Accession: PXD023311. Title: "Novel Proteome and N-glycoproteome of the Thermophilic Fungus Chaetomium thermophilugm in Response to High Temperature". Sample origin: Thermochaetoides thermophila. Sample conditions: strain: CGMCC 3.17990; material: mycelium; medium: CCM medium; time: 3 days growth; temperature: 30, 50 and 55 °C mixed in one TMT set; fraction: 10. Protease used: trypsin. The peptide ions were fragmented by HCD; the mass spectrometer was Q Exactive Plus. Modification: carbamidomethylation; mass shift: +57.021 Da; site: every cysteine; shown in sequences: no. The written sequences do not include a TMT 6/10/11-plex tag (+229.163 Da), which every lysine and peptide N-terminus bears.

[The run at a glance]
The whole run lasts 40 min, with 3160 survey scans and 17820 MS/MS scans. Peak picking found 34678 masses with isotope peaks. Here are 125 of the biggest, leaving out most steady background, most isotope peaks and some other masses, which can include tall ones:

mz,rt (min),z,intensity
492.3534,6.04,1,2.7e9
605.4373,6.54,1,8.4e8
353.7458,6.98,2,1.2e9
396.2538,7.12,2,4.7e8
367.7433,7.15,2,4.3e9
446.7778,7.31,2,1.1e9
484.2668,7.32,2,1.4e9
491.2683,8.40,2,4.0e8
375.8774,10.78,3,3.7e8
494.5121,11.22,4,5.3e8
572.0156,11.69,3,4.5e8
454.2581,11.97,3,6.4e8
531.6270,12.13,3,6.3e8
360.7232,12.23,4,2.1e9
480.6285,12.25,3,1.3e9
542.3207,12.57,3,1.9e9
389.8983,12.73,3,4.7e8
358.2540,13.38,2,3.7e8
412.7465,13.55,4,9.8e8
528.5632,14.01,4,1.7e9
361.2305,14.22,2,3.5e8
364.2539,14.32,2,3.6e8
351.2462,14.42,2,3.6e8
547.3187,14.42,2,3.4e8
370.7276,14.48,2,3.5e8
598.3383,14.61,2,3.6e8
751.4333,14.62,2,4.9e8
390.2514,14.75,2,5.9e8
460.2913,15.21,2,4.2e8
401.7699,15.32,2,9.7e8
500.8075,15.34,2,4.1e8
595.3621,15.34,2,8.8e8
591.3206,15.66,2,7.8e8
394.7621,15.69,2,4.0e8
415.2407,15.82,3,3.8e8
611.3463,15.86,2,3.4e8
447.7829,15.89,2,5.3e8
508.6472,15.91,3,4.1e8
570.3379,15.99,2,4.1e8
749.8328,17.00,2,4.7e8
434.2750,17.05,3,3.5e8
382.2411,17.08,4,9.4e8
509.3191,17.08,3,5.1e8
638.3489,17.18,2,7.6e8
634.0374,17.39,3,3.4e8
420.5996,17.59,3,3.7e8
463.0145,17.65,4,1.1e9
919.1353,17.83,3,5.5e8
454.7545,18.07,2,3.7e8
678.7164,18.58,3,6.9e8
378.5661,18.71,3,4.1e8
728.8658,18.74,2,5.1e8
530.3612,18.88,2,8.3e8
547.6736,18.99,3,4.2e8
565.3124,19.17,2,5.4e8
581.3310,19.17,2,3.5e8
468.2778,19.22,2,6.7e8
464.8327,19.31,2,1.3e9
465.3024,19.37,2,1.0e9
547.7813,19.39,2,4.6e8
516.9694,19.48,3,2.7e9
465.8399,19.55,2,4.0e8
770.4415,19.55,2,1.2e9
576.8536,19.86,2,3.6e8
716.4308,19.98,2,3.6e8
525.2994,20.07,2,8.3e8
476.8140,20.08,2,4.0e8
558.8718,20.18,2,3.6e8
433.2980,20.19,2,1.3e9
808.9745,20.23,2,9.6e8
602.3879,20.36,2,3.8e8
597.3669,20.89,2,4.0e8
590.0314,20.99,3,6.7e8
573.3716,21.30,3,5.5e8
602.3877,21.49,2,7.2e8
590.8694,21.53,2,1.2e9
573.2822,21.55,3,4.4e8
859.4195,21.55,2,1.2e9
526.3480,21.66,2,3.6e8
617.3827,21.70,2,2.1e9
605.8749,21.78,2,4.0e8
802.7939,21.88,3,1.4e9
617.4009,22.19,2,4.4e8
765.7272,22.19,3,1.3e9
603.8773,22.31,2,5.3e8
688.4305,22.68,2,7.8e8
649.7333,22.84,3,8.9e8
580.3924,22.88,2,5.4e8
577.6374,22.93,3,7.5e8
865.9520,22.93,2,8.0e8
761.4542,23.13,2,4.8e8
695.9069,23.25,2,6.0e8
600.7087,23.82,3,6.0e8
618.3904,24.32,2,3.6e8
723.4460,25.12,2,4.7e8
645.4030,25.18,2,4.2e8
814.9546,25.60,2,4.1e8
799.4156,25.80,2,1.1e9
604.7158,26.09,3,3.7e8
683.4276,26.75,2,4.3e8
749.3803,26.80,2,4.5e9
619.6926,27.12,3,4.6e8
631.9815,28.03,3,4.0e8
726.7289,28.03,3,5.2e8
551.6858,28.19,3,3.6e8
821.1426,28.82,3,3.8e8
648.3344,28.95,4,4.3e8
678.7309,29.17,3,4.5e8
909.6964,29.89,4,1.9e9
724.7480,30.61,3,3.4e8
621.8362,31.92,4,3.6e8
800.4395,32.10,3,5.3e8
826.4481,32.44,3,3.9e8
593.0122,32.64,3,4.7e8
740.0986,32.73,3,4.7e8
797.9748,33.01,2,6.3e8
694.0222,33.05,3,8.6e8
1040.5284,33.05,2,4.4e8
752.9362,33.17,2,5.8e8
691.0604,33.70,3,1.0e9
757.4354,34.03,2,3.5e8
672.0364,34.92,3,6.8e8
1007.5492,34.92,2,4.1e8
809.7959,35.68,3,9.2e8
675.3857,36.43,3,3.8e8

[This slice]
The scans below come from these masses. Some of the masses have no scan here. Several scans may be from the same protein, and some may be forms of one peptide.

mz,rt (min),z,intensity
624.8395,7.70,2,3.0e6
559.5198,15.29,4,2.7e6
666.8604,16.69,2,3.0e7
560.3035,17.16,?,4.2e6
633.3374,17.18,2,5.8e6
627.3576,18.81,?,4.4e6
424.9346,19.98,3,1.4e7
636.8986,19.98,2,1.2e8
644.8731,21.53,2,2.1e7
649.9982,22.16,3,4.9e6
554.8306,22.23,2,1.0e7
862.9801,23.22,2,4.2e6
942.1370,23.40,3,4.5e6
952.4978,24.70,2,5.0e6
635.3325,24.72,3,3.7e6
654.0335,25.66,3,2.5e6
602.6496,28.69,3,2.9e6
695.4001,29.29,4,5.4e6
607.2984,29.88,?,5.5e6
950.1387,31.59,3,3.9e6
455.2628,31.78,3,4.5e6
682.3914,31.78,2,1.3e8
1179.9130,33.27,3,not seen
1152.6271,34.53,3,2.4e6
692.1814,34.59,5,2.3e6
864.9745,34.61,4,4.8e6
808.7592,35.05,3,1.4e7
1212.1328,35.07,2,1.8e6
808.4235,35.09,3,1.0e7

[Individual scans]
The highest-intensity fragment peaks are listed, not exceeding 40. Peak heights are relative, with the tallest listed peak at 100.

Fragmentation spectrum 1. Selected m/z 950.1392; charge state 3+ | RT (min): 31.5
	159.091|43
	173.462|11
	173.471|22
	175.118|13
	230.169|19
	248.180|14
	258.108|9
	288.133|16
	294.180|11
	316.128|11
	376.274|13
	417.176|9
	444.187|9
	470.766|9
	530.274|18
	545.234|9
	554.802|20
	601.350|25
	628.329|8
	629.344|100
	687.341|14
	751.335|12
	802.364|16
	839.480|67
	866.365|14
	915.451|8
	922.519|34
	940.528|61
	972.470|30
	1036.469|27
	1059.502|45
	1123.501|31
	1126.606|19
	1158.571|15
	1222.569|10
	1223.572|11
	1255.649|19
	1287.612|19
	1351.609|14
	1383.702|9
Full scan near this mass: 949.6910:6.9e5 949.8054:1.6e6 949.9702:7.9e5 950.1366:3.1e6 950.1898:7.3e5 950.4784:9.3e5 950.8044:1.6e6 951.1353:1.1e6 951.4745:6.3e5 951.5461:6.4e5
Leading candidate: none found

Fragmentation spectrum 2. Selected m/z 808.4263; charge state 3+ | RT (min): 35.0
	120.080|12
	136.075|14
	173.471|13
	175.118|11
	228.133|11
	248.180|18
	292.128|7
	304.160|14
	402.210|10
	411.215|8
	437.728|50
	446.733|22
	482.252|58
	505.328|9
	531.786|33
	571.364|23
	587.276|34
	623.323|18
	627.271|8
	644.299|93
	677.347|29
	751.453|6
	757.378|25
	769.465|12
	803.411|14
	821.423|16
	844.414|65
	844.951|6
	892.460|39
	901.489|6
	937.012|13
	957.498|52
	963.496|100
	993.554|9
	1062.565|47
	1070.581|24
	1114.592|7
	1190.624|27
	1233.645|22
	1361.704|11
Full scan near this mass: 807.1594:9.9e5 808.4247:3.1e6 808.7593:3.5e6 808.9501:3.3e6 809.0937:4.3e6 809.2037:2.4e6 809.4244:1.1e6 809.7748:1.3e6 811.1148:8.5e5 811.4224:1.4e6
Leading candidate: YETPTAAVQYLLSLGPGEER
Match confidence: very high, 99%
What each peak is: 136.075 is imm. Y, 175.118 is y1, 228.133 is internal VQ, 292.128 is internal QY, 304.160 is y2, 587.276 is y5, 623.323 is b3, 627.271 is y6-NH3, 644.299 is y6, 757.378 is y7, 803.411 is b5-H2O, 821.423 is b5, 844.414 is y8, 892.460 is b6, 957.498 is y9, 963.496 is b7, 1062.565 is b8, 1070.581 is y10, 1190.624 is b9, 1233.645 is y11, 1361.704 is y12

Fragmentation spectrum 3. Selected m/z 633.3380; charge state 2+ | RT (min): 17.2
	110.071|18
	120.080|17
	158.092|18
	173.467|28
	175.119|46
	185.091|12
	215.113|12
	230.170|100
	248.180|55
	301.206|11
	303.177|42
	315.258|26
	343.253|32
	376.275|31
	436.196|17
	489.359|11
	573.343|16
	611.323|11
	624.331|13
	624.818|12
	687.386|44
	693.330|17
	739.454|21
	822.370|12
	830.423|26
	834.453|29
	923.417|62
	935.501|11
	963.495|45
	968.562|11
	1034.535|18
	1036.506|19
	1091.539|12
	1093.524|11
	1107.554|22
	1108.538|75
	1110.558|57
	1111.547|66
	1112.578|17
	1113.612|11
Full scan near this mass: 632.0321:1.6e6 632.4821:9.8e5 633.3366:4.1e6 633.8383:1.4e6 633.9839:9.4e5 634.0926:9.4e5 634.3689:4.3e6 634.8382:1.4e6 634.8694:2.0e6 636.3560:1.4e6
Leading candidate: ITENFEAGR
Match confidence: very high, 99%
What each peak is: 120.080 is imm. F, 158.092 is y1-NH3, 175.119 is y1, 215.113 is y2-NH3, 230.170 is whole tag, 303.177 is y3, 315.258 is a1, 343.253 is b1, 573.343 is b3, 624.331 is prec-H2O^2+, 624.818 is prec-NH3^2+, 687.386 is b4, 693.330 is y6, 822.370 is y7, 834.453 is b5, 923.417 is y8, 935.501 is a6, 963.495 is b6, 1034.535 is b7

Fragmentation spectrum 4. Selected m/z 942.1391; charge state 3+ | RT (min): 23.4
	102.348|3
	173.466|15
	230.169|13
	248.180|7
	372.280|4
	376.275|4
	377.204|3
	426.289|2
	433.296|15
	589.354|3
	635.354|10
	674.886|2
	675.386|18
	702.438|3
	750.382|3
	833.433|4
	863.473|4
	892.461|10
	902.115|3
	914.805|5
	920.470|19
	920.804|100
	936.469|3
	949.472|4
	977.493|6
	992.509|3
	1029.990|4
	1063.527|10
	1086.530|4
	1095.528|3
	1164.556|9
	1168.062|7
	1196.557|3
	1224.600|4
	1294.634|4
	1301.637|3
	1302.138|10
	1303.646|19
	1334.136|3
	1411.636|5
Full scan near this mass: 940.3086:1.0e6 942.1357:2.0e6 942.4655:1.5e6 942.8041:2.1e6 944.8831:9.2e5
Leading candidate: M(+15.99)IYICDSMTDKELDSDGK
Match confidence: very high, 99%
What each peak is: 230.169 is whole tag, 376.275 is y1, 377.204 is b1, 426.289 is b2-CH4SO, 433.296 is y2, 589.354 is b3-CH4SO, 635.354 is y4, 675.386 is y8^2+, 702.438 is b4-CH4SO, 750.382 is y5, 863.473 is y6, 892.461 is y12^2+, 920.804 is prec-CH4SO^3+, 936.469 is prec-NH3^3+, 977.493 is b6-CH4SO, 992.509 is y7, 1029.990 is y14^2+, 1086.530 is y15^2+, 1095.528 is b14^2+, 1168.062 is y16^2+, 1196.557 is b16^2+, 1224.600 is y17^2+, 1411.636 is b10-CH4SO

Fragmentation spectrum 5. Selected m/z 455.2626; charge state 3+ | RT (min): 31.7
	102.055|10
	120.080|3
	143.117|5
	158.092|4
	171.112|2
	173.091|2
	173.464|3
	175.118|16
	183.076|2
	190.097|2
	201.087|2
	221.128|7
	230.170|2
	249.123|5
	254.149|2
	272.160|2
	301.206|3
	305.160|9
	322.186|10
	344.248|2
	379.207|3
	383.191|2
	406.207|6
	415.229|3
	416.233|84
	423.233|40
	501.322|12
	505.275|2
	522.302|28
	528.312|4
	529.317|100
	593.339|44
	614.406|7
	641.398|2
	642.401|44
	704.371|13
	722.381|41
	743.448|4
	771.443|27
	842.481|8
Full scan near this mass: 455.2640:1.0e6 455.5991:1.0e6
Leading candidate: ADLLEAVTFR
Match confidence: very high, 99%
What each peak is: 102.055 is imm. E, 120.080 is imm. F, 143.117 is internal AV-CO, 158.092 is y1-NH3, 171.112 is internal AV, 173.091 is internal EA-CO, 175.118 is y1, 183.076 is internal EA-H2O, 201.087 is internal EA, 221.128 is internal TF-CO, 230.170 is whole tag, 249.123 is internal TF, 254.149 is internal AVT-H2O, 272.160 is internal AVT, 301.206 is b1, 305.160 is y2-NH3, 322.186 is y2, 406.207 is y3-NH3, 416.233 is b2, 423.233 is y3, 501.322 is a3, 505.275 is y4-NH3, 522.302 is y4, 529.317 is b3, 593.339 is y5, 614.406 is a4, 642.401 is b4, 704.371 is y6-H2O, 722.381 is y6, 743.448 is a5, 771.443 is b5, 842.481 is b6

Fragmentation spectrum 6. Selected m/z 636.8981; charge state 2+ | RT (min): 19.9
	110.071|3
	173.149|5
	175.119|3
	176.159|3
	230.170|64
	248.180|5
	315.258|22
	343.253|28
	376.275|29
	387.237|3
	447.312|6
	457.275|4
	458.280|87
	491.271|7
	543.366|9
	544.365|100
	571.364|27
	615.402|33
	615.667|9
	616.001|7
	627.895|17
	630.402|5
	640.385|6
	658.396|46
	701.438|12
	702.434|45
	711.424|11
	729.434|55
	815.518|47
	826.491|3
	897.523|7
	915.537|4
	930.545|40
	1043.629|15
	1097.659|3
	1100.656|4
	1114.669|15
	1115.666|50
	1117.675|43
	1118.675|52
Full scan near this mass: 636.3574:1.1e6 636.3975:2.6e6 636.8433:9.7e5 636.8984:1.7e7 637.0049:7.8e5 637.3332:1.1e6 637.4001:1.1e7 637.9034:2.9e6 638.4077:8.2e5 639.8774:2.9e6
Leading candidate: IDLSAPAK
Match confidence: very high, 99%
What each peak is: 230.170 is whole tag, 315.258 is a1, 343.253 is b1, 376.275 is y1, 447.312 is y2, 458.280 is b2, 543.366 is a3, 544.365 is y3, 571.364 is b3, 615.402 is y4, 627.895 is prec-H2O^2+, 630.402 is a4, 640.385 is b4-H2O, 658.396 is b4, 701.438 is a5, 702.434 is y5, 711.424 is b5-H2O, 729.434 is b5, 815.518 is y6, 826.491 is b6, 897.523 is b7, 930.545 is y7

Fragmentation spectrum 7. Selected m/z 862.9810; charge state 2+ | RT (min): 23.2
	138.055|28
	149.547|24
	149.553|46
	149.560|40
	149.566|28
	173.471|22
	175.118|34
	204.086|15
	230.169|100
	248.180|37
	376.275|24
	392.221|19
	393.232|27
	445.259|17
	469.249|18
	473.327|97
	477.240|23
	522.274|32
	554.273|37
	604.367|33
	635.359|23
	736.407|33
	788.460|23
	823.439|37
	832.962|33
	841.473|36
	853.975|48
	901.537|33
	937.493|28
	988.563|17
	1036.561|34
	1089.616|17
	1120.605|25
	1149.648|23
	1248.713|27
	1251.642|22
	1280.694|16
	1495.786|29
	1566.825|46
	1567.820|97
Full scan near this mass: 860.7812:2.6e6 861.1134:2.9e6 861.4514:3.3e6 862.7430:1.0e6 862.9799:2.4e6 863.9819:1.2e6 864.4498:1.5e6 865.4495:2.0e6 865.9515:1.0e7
Leading candidate: YELTSPTVMPK at M+1
Match confidence: high, 90%
What each peak is: 230.169 is whole tag, 376.275 is y1, 393.232 is b1, 473.327 is y2, 522.274 is b2, 604.367 is y3, 635.359 is b3, 736.407 is b4, 823.439 is b5, 853.975 is prec-NH3^2+, 901.537 is y6, 988.563 is y7, 1089.616 is y8, 1120.605 is b8, 1251.642 is b9

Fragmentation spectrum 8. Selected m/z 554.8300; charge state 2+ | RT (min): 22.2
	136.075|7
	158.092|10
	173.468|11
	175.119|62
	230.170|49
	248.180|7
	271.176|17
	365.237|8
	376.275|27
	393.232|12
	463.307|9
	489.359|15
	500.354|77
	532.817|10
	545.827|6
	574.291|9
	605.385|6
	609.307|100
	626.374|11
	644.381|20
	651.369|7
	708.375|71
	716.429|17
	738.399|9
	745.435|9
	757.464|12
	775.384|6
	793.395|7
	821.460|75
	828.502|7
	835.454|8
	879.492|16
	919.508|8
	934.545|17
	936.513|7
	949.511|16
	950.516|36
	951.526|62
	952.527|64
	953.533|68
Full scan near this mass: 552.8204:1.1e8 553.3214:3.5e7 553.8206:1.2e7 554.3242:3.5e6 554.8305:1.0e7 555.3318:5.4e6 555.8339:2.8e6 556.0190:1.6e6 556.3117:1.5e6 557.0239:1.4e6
Leading candidate: YTDVLLR
Match confidence: very high, 99%
What each peak is: 136.075 is imm. Y, 158.092 is y1-NH3, 175.119 is y1, 230.170 is whole tag, 271.176 is y2-NH3, 365.237 is a1, 393.232 is b1, 500.354 is y4, 545.827 is prec-H2O^2+, 609.307 is b3, 708.375 is b4, 716.429 is y6, 821.460 is b5, 934.545 is b6

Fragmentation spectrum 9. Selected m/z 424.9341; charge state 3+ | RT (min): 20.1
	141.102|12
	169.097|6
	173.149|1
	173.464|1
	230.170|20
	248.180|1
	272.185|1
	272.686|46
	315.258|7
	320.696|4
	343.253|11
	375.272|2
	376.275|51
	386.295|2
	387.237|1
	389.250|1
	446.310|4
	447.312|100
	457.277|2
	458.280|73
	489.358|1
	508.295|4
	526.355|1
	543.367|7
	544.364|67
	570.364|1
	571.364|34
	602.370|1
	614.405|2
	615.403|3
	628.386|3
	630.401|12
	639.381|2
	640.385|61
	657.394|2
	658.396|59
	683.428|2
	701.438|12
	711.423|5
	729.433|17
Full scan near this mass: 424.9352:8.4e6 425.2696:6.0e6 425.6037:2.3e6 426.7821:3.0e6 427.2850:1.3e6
The same neutral mass as scan 6, in a different charge state and at about the same time. Recurring here: scan 6's b2, b3, b4, b5, y1, y2, y3 and y4.
Leading candidate: IDLSAPAK
Match confidence: very high, 99%
What each peak is: 141.102 is internal AP-CO, 169.097 is internal AP, 230.170 is whole tag, 272.686 is y3^2+, 315.258 is a1, 343.253 is b1, 376.275 is y1, 447.312 is y2, 458.280 is b2, 526.355 is y3-H2O, 543.367 is a3, 544.364 is y3, 571.364 is b3, 615.403 is y4, 630.401 is a4, 640.385 is b4-H2O, 658.396 is b4, 701.438 is a5, 711.423 is b5-H2O, 729.433 is b5

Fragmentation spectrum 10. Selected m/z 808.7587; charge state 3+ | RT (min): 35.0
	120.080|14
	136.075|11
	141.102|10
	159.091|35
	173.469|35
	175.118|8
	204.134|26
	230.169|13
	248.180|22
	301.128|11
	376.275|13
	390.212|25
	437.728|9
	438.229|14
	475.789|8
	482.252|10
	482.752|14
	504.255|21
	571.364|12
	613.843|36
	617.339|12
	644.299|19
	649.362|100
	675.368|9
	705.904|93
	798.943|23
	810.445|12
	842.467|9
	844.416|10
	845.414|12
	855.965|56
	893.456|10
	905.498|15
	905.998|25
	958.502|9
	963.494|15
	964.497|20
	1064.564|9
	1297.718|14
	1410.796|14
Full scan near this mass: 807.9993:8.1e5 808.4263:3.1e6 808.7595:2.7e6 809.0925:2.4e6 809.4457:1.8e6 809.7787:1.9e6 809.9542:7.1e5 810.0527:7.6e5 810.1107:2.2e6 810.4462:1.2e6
Leading candidate: YETPTAAVQYLLSLGPGEER at M+1
Match confidence: moderate, 75%
What each peak is: 136.075 is imm. Y, 175.118 is y1, 230.169 is whole tag, 617.339 is y11^2+, 644.299 is y6, 844.416 is y8, 845.414 is y8 M+1, 963.494 is b7, 964.497 is b7 M+1

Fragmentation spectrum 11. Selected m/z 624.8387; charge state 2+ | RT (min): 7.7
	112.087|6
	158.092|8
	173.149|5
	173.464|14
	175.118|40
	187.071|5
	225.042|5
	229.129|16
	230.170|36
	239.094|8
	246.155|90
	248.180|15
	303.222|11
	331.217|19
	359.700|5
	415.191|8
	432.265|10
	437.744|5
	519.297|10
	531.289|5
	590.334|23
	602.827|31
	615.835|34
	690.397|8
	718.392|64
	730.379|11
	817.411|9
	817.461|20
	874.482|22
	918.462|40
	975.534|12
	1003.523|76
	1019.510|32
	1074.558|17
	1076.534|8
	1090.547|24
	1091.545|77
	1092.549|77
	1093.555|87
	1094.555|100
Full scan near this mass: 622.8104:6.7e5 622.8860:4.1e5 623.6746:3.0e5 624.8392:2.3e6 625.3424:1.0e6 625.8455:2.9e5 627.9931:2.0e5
Leading candidate: TTSAQVGEAR
Match confidence: very high, 99%
What each peak is: 112.087 is imm. R-NH3, 158.092 is y1-NH3, 175.118 is y1, 187.071 is internal GE, 229.129 is y2-NH3, 230.170 is whole tag, 246.155 is y2, 303.222 is a1, 331.217 is b1, 415.191 is y4-NH3, 432.265 is b2, 519.297 is b3, 531.289 is y5, 590.334 is b4, 615.835 is prec-H2O^2+, 690.397 is a5, 718.392 is b5, 730.379 is y7, 817.411 is y8, 817.461 is b6, 874.482 is b7, 918.462 is y9, 975.534 is a8, 1003.523 is b8, 1074.558 is b9

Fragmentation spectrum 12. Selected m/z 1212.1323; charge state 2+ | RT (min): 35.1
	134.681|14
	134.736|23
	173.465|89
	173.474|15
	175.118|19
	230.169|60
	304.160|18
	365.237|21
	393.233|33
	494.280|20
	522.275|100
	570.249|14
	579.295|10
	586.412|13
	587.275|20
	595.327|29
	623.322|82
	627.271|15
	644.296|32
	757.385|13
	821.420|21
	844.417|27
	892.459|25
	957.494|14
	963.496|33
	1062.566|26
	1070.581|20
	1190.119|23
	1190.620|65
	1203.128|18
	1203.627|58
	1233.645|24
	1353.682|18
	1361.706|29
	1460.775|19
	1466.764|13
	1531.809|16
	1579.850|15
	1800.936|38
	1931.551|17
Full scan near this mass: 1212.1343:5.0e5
Same neutral mass as scan 2, at another charge and at about the same time. The peaks in common include scan 2's y5, y6, y7, y8, y9, y10, y11 and y12.
Leading candidate: YETPTAAVQYLLSLGPGEER
Match confidence: very high, 99%
What each peak is: 175.118 is y1, 230.169 is whole tag, 304.160 is y2, 365.237 is a1, 393.233 is b1, 494.280 is a2, 522.275 is b2, 570.249 is y5-NH3, 587.275 is y5, 595.327 is a3, 623.322 is b3, 627.271 is y6-NH3, 644.296 is y6, 757.385 is y7, 821.420 is b5, 844.417 is y8, 892.459 is b6, 957.494 is y9, 963.496 is b7, 1062.566 is b8, 1070.581 is y10, 1190.620 is b9, 1203.128 is prec-H2O^2+, 1203.627 is prec-NH3^2+, 1233.645 is y11, 1353.682 is b10, 1361.706 is y12, 1460.775 is y13, 1466.764 is b11, 1531.809 is y14, 1579.850 is b12, 1800.936 is y17

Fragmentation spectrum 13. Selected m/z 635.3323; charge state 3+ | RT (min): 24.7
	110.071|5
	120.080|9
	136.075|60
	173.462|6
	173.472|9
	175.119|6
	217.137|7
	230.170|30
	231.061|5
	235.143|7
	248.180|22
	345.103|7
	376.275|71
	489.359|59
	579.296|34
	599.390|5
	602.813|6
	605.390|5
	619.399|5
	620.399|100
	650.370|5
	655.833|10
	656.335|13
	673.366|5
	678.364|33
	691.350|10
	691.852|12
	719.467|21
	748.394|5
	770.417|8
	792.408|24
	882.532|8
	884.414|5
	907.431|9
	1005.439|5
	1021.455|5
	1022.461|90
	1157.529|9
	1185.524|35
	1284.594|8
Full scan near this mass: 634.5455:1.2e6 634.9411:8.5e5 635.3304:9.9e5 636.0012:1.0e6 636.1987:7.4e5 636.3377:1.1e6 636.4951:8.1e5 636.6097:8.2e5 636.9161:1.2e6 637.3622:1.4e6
Leading candidate: YGEVNN(+0.98)DYVMIK
Match confidence: high, 95%
What each peak is: 136.075 is imm. Y, 230.170 is whole tag, 231.061 is internal N(+0.98)D, 345.103 is internal NN(+0.98)D, 376.275 is y1, 489.359 is y2, 579.296 is b3, 620.399 is y3, 650.370 is a4, 678.364 is b4, 719.467 is y4, 792.408 is b5, 882.532 is y5, 907.431 is b6, 1005.439 is b7-NH3, 1022.461 is b7, 1157.529 is a8, 1185.524 is b8, 1284.594 is b9

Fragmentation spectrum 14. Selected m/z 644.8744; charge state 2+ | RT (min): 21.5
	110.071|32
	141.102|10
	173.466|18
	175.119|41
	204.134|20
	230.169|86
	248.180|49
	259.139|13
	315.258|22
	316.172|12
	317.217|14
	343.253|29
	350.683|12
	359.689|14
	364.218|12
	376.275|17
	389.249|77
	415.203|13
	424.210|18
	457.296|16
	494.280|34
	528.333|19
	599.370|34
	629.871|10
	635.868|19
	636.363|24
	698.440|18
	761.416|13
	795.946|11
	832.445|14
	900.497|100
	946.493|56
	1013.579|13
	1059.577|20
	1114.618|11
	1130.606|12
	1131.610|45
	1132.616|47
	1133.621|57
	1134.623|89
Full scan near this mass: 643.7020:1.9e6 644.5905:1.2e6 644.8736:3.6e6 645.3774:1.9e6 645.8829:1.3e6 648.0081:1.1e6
Leading candidate: INAAVSDLTR
Match confidence: very high, 99%
What each peak is: 175.119 is y1, 230.169 is whole tag, 259.139 is y2-NH3, 315.258 is a1, 343.253 is b1, 389.249 is y3, 457.296 is b2, 528.333 is b3, 599.370 is b4, 635.868 is prec-H2O^2+, 636.363 is prec-NH3^2+, 698.440 is b5, 761.416 is y7, 832.445 is y8, 900.497 is b7, 946.493 is y9, 1013.579 is b8, 1114.618 is b9

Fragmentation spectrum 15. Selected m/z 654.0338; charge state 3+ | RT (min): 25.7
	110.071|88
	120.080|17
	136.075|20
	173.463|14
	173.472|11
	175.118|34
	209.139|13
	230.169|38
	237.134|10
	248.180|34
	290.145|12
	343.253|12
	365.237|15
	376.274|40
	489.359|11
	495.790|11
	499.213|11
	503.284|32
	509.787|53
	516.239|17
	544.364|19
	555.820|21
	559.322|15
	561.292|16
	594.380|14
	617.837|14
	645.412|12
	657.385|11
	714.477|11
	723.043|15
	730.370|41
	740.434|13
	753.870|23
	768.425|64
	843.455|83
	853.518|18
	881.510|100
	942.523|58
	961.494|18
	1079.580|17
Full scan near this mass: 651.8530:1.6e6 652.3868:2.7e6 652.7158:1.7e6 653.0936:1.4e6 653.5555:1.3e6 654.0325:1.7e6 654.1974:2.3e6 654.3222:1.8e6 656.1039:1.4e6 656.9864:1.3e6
Leading candidate: LCPPAIHVITLPEDR
Match confidence: very high, 99%
What each peak is: 110.071 is imm. H, 175.118 is y1, 209.139 is internal HV-CO, 230.169 is whole tag, 237.134 is internal HV, 290.145 is y2, 343.253 is b1, 499.213 is y4-NH3, 503.284 is b2, 509.787 is b7^2+, 516.239 is y4, 559.322 is b8^2+, 657.385 is b10-H2O^2+, 730.370 is y6, 740.434 is a5, 768.425 is b5, 843.455 is y7, 853.518 is a6, 881.510 is b6, 942.523 is y8, 1079.580 is y9

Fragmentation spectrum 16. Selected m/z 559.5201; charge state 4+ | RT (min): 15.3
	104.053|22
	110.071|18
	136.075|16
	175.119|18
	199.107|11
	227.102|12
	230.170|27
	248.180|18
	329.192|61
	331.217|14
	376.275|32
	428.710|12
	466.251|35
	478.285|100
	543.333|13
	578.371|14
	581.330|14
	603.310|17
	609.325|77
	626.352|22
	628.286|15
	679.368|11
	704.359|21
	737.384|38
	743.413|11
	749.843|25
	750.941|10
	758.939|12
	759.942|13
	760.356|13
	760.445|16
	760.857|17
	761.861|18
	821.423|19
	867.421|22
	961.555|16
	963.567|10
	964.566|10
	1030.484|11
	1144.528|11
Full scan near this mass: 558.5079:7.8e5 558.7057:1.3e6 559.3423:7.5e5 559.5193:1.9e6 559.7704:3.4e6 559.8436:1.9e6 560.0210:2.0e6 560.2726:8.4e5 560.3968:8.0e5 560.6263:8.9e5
Leading candidate: TFMQPEQNYYTHHPGR
Match confidence: very high, 99%
What each peak is: 104.053 is imm. M, 110.071 is imm. H, 136.075 is imm. Y, 175.119 is y1, 199.107 is internal PE-CO, 227.102 is internal PE, 230.170 is whole tag, 329.192 is y3, 331.217 is b1, 466.251 is y4, 478.285 is b2, 581.330 is a3, 603.310 is y5, 609.325 is b3, 628.286 is y10-NH3^2+, 704.359 is y6, 737.384 is b4, 749.843 is y12^2+, 867.421 is y7, 1030.484 is y8, 1144.528 is y9

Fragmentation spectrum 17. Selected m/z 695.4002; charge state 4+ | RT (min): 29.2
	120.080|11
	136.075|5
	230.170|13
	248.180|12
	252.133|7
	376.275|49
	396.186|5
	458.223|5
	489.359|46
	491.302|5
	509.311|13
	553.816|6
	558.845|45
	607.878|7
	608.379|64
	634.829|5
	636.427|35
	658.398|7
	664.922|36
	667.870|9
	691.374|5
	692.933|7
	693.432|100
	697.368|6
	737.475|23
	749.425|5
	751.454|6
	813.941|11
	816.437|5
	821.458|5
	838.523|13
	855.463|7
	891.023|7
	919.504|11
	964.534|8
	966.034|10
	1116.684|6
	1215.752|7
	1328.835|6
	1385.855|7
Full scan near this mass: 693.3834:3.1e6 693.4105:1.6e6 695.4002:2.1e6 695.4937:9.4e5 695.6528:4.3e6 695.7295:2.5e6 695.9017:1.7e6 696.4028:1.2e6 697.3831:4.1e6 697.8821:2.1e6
Leading candidate: KGEMLVVLGPPGSGCTTFLK
Match confidence: very high, 99%
What each peak is: 120.080 is imm. F, 230.170 is whole tag, 252.133 is internal GPP, 376.275 is y1, 396.186 is internal PPGSG, 489.359 is y2, 509.311 is b5^2+, 558.845 is b6^2+, 608.379 is b7^2+, 636.427 is y3, 664.922 is b8^2+, 693.432 is b9^2+, 697.368 is y11^2+, 737.475 is y4, 838.523 is y5, 891.023 is b14^2+, 1116.684 is b6, 1215.752 is b7, 1328.835 is b8, 1385.855 is b9

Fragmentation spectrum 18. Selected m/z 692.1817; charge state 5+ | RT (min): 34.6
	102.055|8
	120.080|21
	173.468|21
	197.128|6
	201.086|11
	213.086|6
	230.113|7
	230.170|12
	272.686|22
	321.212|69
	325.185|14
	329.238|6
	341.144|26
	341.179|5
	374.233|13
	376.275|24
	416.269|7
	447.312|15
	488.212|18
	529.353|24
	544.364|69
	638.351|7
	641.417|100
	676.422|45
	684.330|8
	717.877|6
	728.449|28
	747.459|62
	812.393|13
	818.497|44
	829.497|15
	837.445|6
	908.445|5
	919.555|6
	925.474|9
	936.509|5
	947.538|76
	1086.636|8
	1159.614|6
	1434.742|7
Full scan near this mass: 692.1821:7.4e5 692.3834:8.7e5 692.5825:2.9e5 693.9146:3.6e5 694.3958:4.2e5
Leading candidate: VSIFAAEPDQFPVQLAEAQVSGLTSPPAK at M+1
Match confidence: very high, 98%
What each peak is: 102.055 is imm. E, 120.080 is imm. F, 197.128 is internal PV, 201.086 is internal AE, 213.086 is internal PD, 230.170 is whole tag, 272.686 is y3^2+, 321.212 is y4^2+, 325.185 is internal PVQ, 329.238 is b1, 341.144 is internal PDQ, 376.275 is y1, 416.269 is b2, 447.312 is y2, 488.212 is internal PDQF, 529.353 is b3, 544.364 is y3, 638.351 is internal PVQLAE, 641.417 is y4, 676.422 is b4, 684.330 is internal PDQFPV, 728.449 is y5, 747.459 is b5, 818.497 is b6, 829.497 is y6, 947.538 is b7, 1086.636 is y9, 1159.614 is b9, 1434.742 is b11

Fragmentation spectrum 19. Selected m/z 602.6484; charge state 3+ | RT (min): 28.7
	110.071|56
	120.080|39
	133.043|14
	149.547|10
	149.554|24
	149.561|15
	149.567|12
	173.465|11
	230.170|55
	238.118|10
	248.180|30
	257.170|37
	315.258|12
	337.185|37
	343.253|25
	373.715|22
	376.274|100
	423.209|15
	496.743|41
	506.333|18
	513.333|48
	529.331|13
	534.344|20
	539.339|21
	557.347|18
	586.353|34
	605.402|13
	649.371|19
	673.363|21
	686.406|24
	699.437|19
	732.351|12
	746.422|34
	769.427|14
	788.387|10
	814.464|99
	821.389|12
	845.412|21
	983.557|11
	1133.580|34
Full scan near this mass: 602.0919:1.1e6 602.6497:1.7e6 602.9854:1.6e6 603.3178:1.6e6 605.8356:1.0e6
Leading candidate: IWGLDFGDCHK
Match confidence: very high, 99%
What each peak is: 110.071 is imm. H, 120.080 is imm. F, 133.043 is imm. C(cam), 230.170 is whole tag, 257.170 is y2^2+, 315.258 is a1, 337.185 is y3^2+, 343.253 is b1, 376.274 is y1, 423.209 is y5^2+, 496.743 is y6^2+, 513.333 is y2, 529.331 is b2, 586.353 is b3, 673.363 is y3, 699.437 is b4, 732.351 is y10^2+, 788.387 is y4, 814.464 is b5, 845.412 is y5, 1133.580 is b8
Likely also present: DLVPDLTHFYK, charge 3, m/z 602.68; its peaks: 539.339 is y2, 557.347 is b3, 686.406 is y3, 769.427 is b5, 983.557 is b7

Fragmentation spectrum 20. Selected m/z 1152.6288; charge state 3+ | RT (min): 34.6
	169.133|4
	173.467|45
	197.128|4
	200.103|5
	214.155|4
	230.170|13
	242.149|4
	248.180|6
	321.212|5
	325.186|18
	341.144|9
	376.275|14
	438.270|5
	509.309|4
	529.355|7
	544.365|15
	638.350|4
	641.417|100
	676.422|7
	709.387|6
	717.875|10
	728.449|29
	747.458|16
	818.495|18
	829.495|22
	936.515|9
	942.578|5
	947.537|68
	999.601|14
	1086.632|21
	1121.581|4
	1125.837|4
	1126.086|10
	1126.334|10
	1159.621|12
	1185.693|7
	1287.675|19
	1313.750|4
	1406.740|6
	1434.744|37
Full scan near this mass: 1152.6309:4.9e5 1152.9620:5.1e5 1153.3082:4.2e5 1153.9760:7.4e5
Leading candidate: VSIFAAEPDQFPVQLAEAQVSGLTSPPAK
Match confidence: very high, 99%
What each peak is: 169.133 is internal PV-CO, 197.128 is internal PV, 200.103 is internal AQ, 214.155 is internal QL-CO, 230.170 is whole tag, 242.149 is internal QL, 321.212 is y4^2+, 325.186 is internal PVQ, 341.144 is internal PDQ, 376.275 is y1, 438.270 is internal PVQL, 509.309 is internal PVQLA, 529.355 is b3, 544.365 is y3, 638.350 is internal PVQLAE, 641.417 is y4, 676.422 is b4, 728.449 is y5, 747.458 is b5, 818.495 is b6, 829.495 is y6, 942.578 is y7, 947.537 is b7, 999.601 is y8, 1086.632 is y9, 1159.621 is b9, 1185.693 is y10, 1287.675 is b10, 1313.750 is y11, 1406.740 is a11, 1434.744 is b11

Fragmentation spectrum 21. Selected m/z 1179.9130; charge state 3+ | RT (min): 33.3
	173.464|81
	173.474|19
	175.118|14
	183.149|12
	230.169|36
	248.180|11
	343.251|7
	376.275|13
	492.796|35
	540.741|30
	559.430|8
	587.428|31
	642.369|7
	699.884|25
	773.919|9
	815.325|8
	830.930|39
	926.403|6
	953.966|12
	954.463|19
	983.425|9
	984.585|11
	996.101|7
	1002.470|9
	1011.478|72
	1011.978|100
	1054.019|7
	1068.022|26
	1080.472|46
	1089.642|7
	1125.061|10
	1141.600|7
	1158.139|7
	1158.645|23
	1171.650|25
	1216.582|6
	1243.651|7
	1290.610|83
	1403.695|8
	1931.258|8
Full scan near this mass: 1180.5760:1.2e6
Leading candidate: KPGQDIGEDFDMDDLLPLPGSCEEVFR
Match confidence: very high, 99%
What each peak is: 175.118 is y1, 230.169 is whole tag, 492.796 is b5^2+, 540.741 is y9^2+, 559.430 is a1, 587.428 is b1, 642.369 is b8^2+, 699.884 is b9^2+, 830.930 is b11^2+, 926.403 is y7, 953.966 is b13^2+, 954.463 is b13^2+ M+1, 983.425 is y8, 984.585 is b5, 1002.470 is b14-H2O^2+, 1011.478 is b14^2+, 1011.978 is b14^2+ M+1, 1068.022 is b15^2+, 1080.472 is y9, 1290.610 is y11, 1403.695 is y12

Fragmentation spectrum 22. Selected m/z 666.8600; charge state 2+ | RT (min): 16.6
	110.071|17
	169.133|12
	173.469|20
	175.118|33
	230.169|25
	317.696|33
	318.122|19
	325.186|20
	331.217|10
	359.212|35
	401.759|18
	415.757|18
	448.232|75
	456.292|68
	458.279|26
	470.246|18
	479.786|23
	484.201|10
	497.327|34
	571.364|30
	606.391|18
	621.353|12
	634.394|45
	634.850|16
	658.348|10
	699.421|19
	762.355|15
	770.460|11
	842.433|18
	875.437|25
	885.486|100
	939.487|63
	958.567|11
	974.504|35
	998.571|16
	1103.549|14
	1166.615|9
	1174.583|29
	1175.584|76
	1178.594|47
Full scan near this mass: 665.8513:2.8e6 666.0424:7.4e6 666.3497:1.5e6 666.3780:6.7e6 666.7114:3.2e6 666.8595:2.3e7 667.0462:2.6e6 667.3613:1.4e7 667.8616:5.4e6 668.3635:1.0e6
Leading candidate: EVIQADICR
Match confidence: very high, 99%
What each peak is: 175.118 is y1, 230.169 is whole tag, 318.122 is y2-NH3, 331.217 is a1, 359.212 is b1, 448.232 is y3, 458.279 is b2, 571.364 is b3, 658.348 is prec-NH3^2+, 699.421 is b4, 762.355 is y6, 770.460 is b5, 875.437 is y7, 885.486 is b6, 974.504 is y8, 998.571 is b7
Likely also present: GPLHPVQVPPSSDPIAR, charge 3, m/z 666.04; its peaks: 456.292 is y4, 497.327 is b3, 842.433 is y8, 939.487 is y9, 958.567 is b7, 1166.615 is y11

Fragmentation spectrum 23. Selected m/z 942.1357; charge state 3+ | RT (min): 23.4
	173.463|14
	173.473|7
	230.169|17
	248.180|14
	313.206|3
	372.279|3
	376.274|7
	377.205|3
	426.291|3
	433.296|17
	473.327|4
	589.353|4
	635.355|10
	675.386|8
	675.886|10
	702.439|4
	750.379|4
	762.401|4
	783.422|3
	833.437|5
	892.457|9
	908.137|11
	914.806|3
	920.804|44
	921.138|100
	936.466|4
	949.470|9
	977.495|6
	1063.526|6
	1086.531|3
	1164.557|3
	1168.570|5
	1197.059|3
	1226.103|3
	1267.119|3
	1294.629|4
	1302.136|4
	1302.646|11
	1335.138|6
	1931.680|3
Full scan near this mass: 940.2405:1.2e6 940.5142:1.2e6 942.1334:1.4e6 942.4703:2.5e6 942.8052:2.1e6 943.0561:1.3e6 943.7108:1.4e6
Same precursor as scan 4 and at about the same time. Recurring here: scan 4's b1, y1, y2, y4, y5, y8^2+, y12^2+ and y15^2+.
Leading candidate: M(+15.99)IYICDSMTDKELDSDGK
Match confidence: very high, 99%
What each peak is: 230.169 is whole tag, 376.274 is y1, 377.205 is b1, 426.291 is b2-CH4SO, 433.296 is y2, 589.353 is b3-CH4SO, 635.355 is y4, 675.386 is y8^2+, 675.886 is y8^2+ M+1, 702.439 is b4-CH4SO, 750.379 is y5, 783.422 is y10^2+, 892.457 is y12^2+, 920.804 is prec-CH4SO^3+, 921.138 is prec-CH4SO^3+ M+1, 936.466 is prec-NH3^3+, 977.495 is b6-CH4SO, 1086.531 is y15^2+

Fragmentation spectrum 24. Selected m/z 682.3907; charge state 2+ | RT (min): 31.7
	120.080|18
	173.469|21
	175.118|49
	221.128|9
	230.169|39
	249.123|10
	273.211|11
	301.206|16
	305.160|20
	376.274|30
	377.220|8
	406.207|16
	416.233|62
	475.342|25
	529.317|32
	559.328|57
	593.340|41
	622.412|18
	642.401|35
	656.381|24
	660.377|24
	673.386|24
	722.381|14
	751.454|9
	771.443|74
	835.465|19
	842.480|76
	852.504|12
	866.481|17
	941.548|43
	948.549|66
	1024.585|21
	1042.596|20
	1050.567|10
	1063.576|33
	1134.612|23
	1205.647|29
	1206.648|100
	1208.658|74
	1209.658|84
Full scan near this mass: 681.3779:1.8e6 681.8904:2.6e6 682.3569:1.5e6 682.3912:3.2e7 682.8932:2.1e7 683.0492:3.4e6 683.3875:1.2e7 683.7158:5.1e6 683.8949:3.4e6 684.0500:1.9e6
The same neutral mass as scan 5, in a different charge state and at about the same time. The peaks in common include that scan's b2, b3, b4, b5, b6, y1, y5 and y6.
Leading candidate: ADLLEAVTFR
Match confidence: very high, 99%
What each peak is: 120.080 is imm. F, 175.118 is y1, 221.128 is internal TF-CO, 230.169 is whole tag, 249.123 is internal TF, 273.211 is a1, 301.206 is b1, 305.160 is y2-NH3, 406.207 is y3-NH3, 416.233 is b2, 529.317 is b3, 593.340 is y5, 642.401 is b4, 673.386 is prec-H2O^2+, 722.381 is y6, 771.443 is b5, 835.465 is y7, 842.480 is b6, 941.548 is b7, 948.549 is y8, 1024.585 is b8-H2O, 1042.596 is b8, 1063.576 is y9

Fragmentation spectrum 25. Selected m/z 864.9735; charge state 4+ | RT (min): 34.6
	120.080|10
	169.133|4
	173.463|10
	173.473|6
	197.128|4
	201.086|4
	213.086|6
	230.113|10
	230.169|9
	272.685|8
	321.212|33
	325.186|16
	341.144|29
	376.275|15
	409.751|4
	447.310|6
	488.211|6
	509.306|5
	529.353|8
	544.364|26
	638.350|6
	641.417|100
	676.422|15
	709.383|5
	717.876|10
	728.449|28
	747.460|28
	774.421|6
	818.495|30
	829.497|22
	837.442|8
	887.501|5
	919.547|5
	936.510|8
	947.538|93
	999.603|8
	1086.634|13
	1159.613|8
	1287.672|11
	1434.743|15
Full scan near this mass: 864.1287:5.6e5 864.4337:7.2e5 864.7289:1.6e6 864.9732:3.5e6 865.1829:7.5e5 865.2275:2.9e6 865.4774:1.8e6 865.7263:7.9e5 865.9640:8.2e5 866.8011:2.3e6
Leading candidate: VSIFAAEPDQFPVQLAEAQVSGLTSPPAK at M+1
Match confidence: high, 95%
What each peak is: 120.080 is imm. F, 169.133 is internal PV-CO, 197.128 is internal PV, 201.086 is internal AE, 213.086 is internal PD, 230.169 is whole tag, 272.685 is y3^2+, 321.212 is y4^2+, 325.186 is internal PVQ, 341.144 is internal PDQ, 376.275 is y1, 447.310 is y2, 488.211 is internal PDQF, 509.306 is internal PVQLA, 529.353 is b3, 544.364 is y3, 638.350 is internal PVQLAE, 641.417 is y4, 676.422 is b4, 728.449 is y5, 747.460 is b5, 818.495 is b6, 829.497 is y6, 919.547 is a7, 947.538 is b7, 999.603 is y8, 1086.634 is y9, 1159.613 is b9, 1287.672 is b10, 1434.743 is b11

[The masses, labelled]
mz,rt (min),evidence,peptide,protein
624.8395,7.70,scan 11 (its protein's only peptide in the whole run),TTSAQVGEAR,Transcription factor SWI6 (G0SG28) (rests on one peptide)
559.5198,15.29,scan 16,TFMQPEQNYYTHHPGR,Uncharacterized protein (G0S346)
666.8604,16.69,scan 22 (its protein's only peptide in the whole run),EVIQADICR,Uncharacterized protein (G0S0Y7) (rests on one peptide)
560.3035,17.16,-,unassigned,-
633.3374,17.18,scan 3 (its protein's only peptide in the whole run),ITENFEAGR,Cysteine synthase 2 (G0SF56) (rests on one peptide)
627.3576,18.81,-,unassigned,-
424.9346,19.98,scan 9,IDLSAPAK,Phosphoacetylglucosamine mutase (G0SDR9)
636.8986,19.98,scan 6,IDLSAPAK,Phosphoacetylglucosamine mutase (G0SDR9)
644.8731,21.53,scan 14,INAAVSDLTR,Signal recognition particle 54 kDa protein (G0SD15)
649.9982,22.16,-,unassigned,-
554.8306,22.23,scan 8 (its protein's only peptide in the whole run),YTDVLLR,Cullin-1 (G0S3W8) (rests on one peptide)
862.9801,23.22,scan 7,YELTSPTVMPK at M+1,Uncharacterized protein (G0S346)
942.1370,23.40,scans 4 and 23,M(+15.99)IYICDSMTDKELDSDGK,Signal recognition particle 54 kDa protein (G0SD15)
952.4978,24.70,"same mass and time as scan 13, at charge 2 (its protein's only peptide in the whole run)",YGEVNN(+0.98)DYVMIK,Large ribosomal subunit protein uL3 (G0RXW1) (rests on one peptide)
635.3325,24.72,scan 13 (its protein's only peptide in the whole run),YGEVNN(+0.98)DYVMIK,Large ribosomal subunit protein uL3 (G0RXW1) (rests on one peptide)
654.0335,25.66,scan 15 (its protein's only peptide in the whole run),LCPPAIHVITLPEDR,Uncharacterized protein (G0S2V6) (rests on one peptide)
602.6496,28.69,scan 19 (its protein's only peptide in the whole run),IWGLDFGDCHK,Small-subunit processome Utp12 domain-containing protein (G0RZL9) (rests on one peptide)
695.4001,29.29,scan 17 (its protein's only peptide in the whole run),KGEMLVVLGPPGSGCTTFLK,Putative ATP-binding cassette (ABC) transporter protein (G0S9N5) (rests on one peptide)
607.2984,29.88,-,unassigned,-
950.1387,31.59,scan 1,unassigned,-
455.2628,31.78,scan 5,ADLLEAVTFR,Phosphoacetylglucosamine mutase (G0SDR9)
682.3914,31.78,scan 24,ADLLEAVTFR,Phosphoacetylglucosamine mutase (G0SDR9)
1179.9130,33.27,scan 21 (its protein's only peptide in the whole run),KPGQDIGEDFDMDDLLPLPGSCEEVFR,AMP deaminase (G0RZJ7) (rests on one peptide)
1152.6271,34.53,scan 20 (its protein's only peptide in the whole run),VSIFAAEPDQFPVQLAEAQVSGLTSPPAK,Probable acetate kinase (G0S0H4) (rests on one peptide)
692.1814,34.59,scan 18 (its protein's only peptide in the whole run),VSIFAAEPDQFPVQLAEAQVSGLTSPPAK at M+1,Probable acetate kinase (G0S0H4) (rests on one peptide)
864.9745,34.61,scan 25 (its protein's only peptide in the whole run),VSIFAAEPDQFPVQLAEAQVSGLTSPPAK at M+1,Probable acetate kinase (G0S0H4) (rests on one peptide)
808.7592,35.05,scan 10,YETPTAAVQYLLSLGPGEER at M+1 (uncertain),"Uncharacterized protein (G0S346), if the peptide is right"
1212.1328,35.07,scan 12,YETPTAAVQYLLSLGPGEER,Uncharacterized protein (G0S346)
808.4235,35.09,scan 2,YETPTAAVQYLLSLGPGEER,Uncharacterized protein (G0S346)

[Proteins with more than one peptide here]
- Scans 2, 7, 12 and 16: 3 peptides of Uncharacterized protein (CTHT_0019620, G0S346, Chaetomium thermophilum). These scans cover residues 16-26, 68-83 and 252-271 of its 569 residues. Scan 10 may belong here too.
- Scans 4, 14 and 23: 2 peptides of Signal recognition particle 54 kDa protein (CTHT_0050420, G0SD15, Chaetomium thermophilum). These scans cover residues 10-19 and 373-390 of its 514 residues.
- Scans 5, 6, 9 and 24: 2 peptides of Phosphoacetylglucosamine mutase (CTHT_0052760, G0SDR9, Chaetomium thermophilum). These scans cover residues 37-46 and 122-129 of its 618 residues.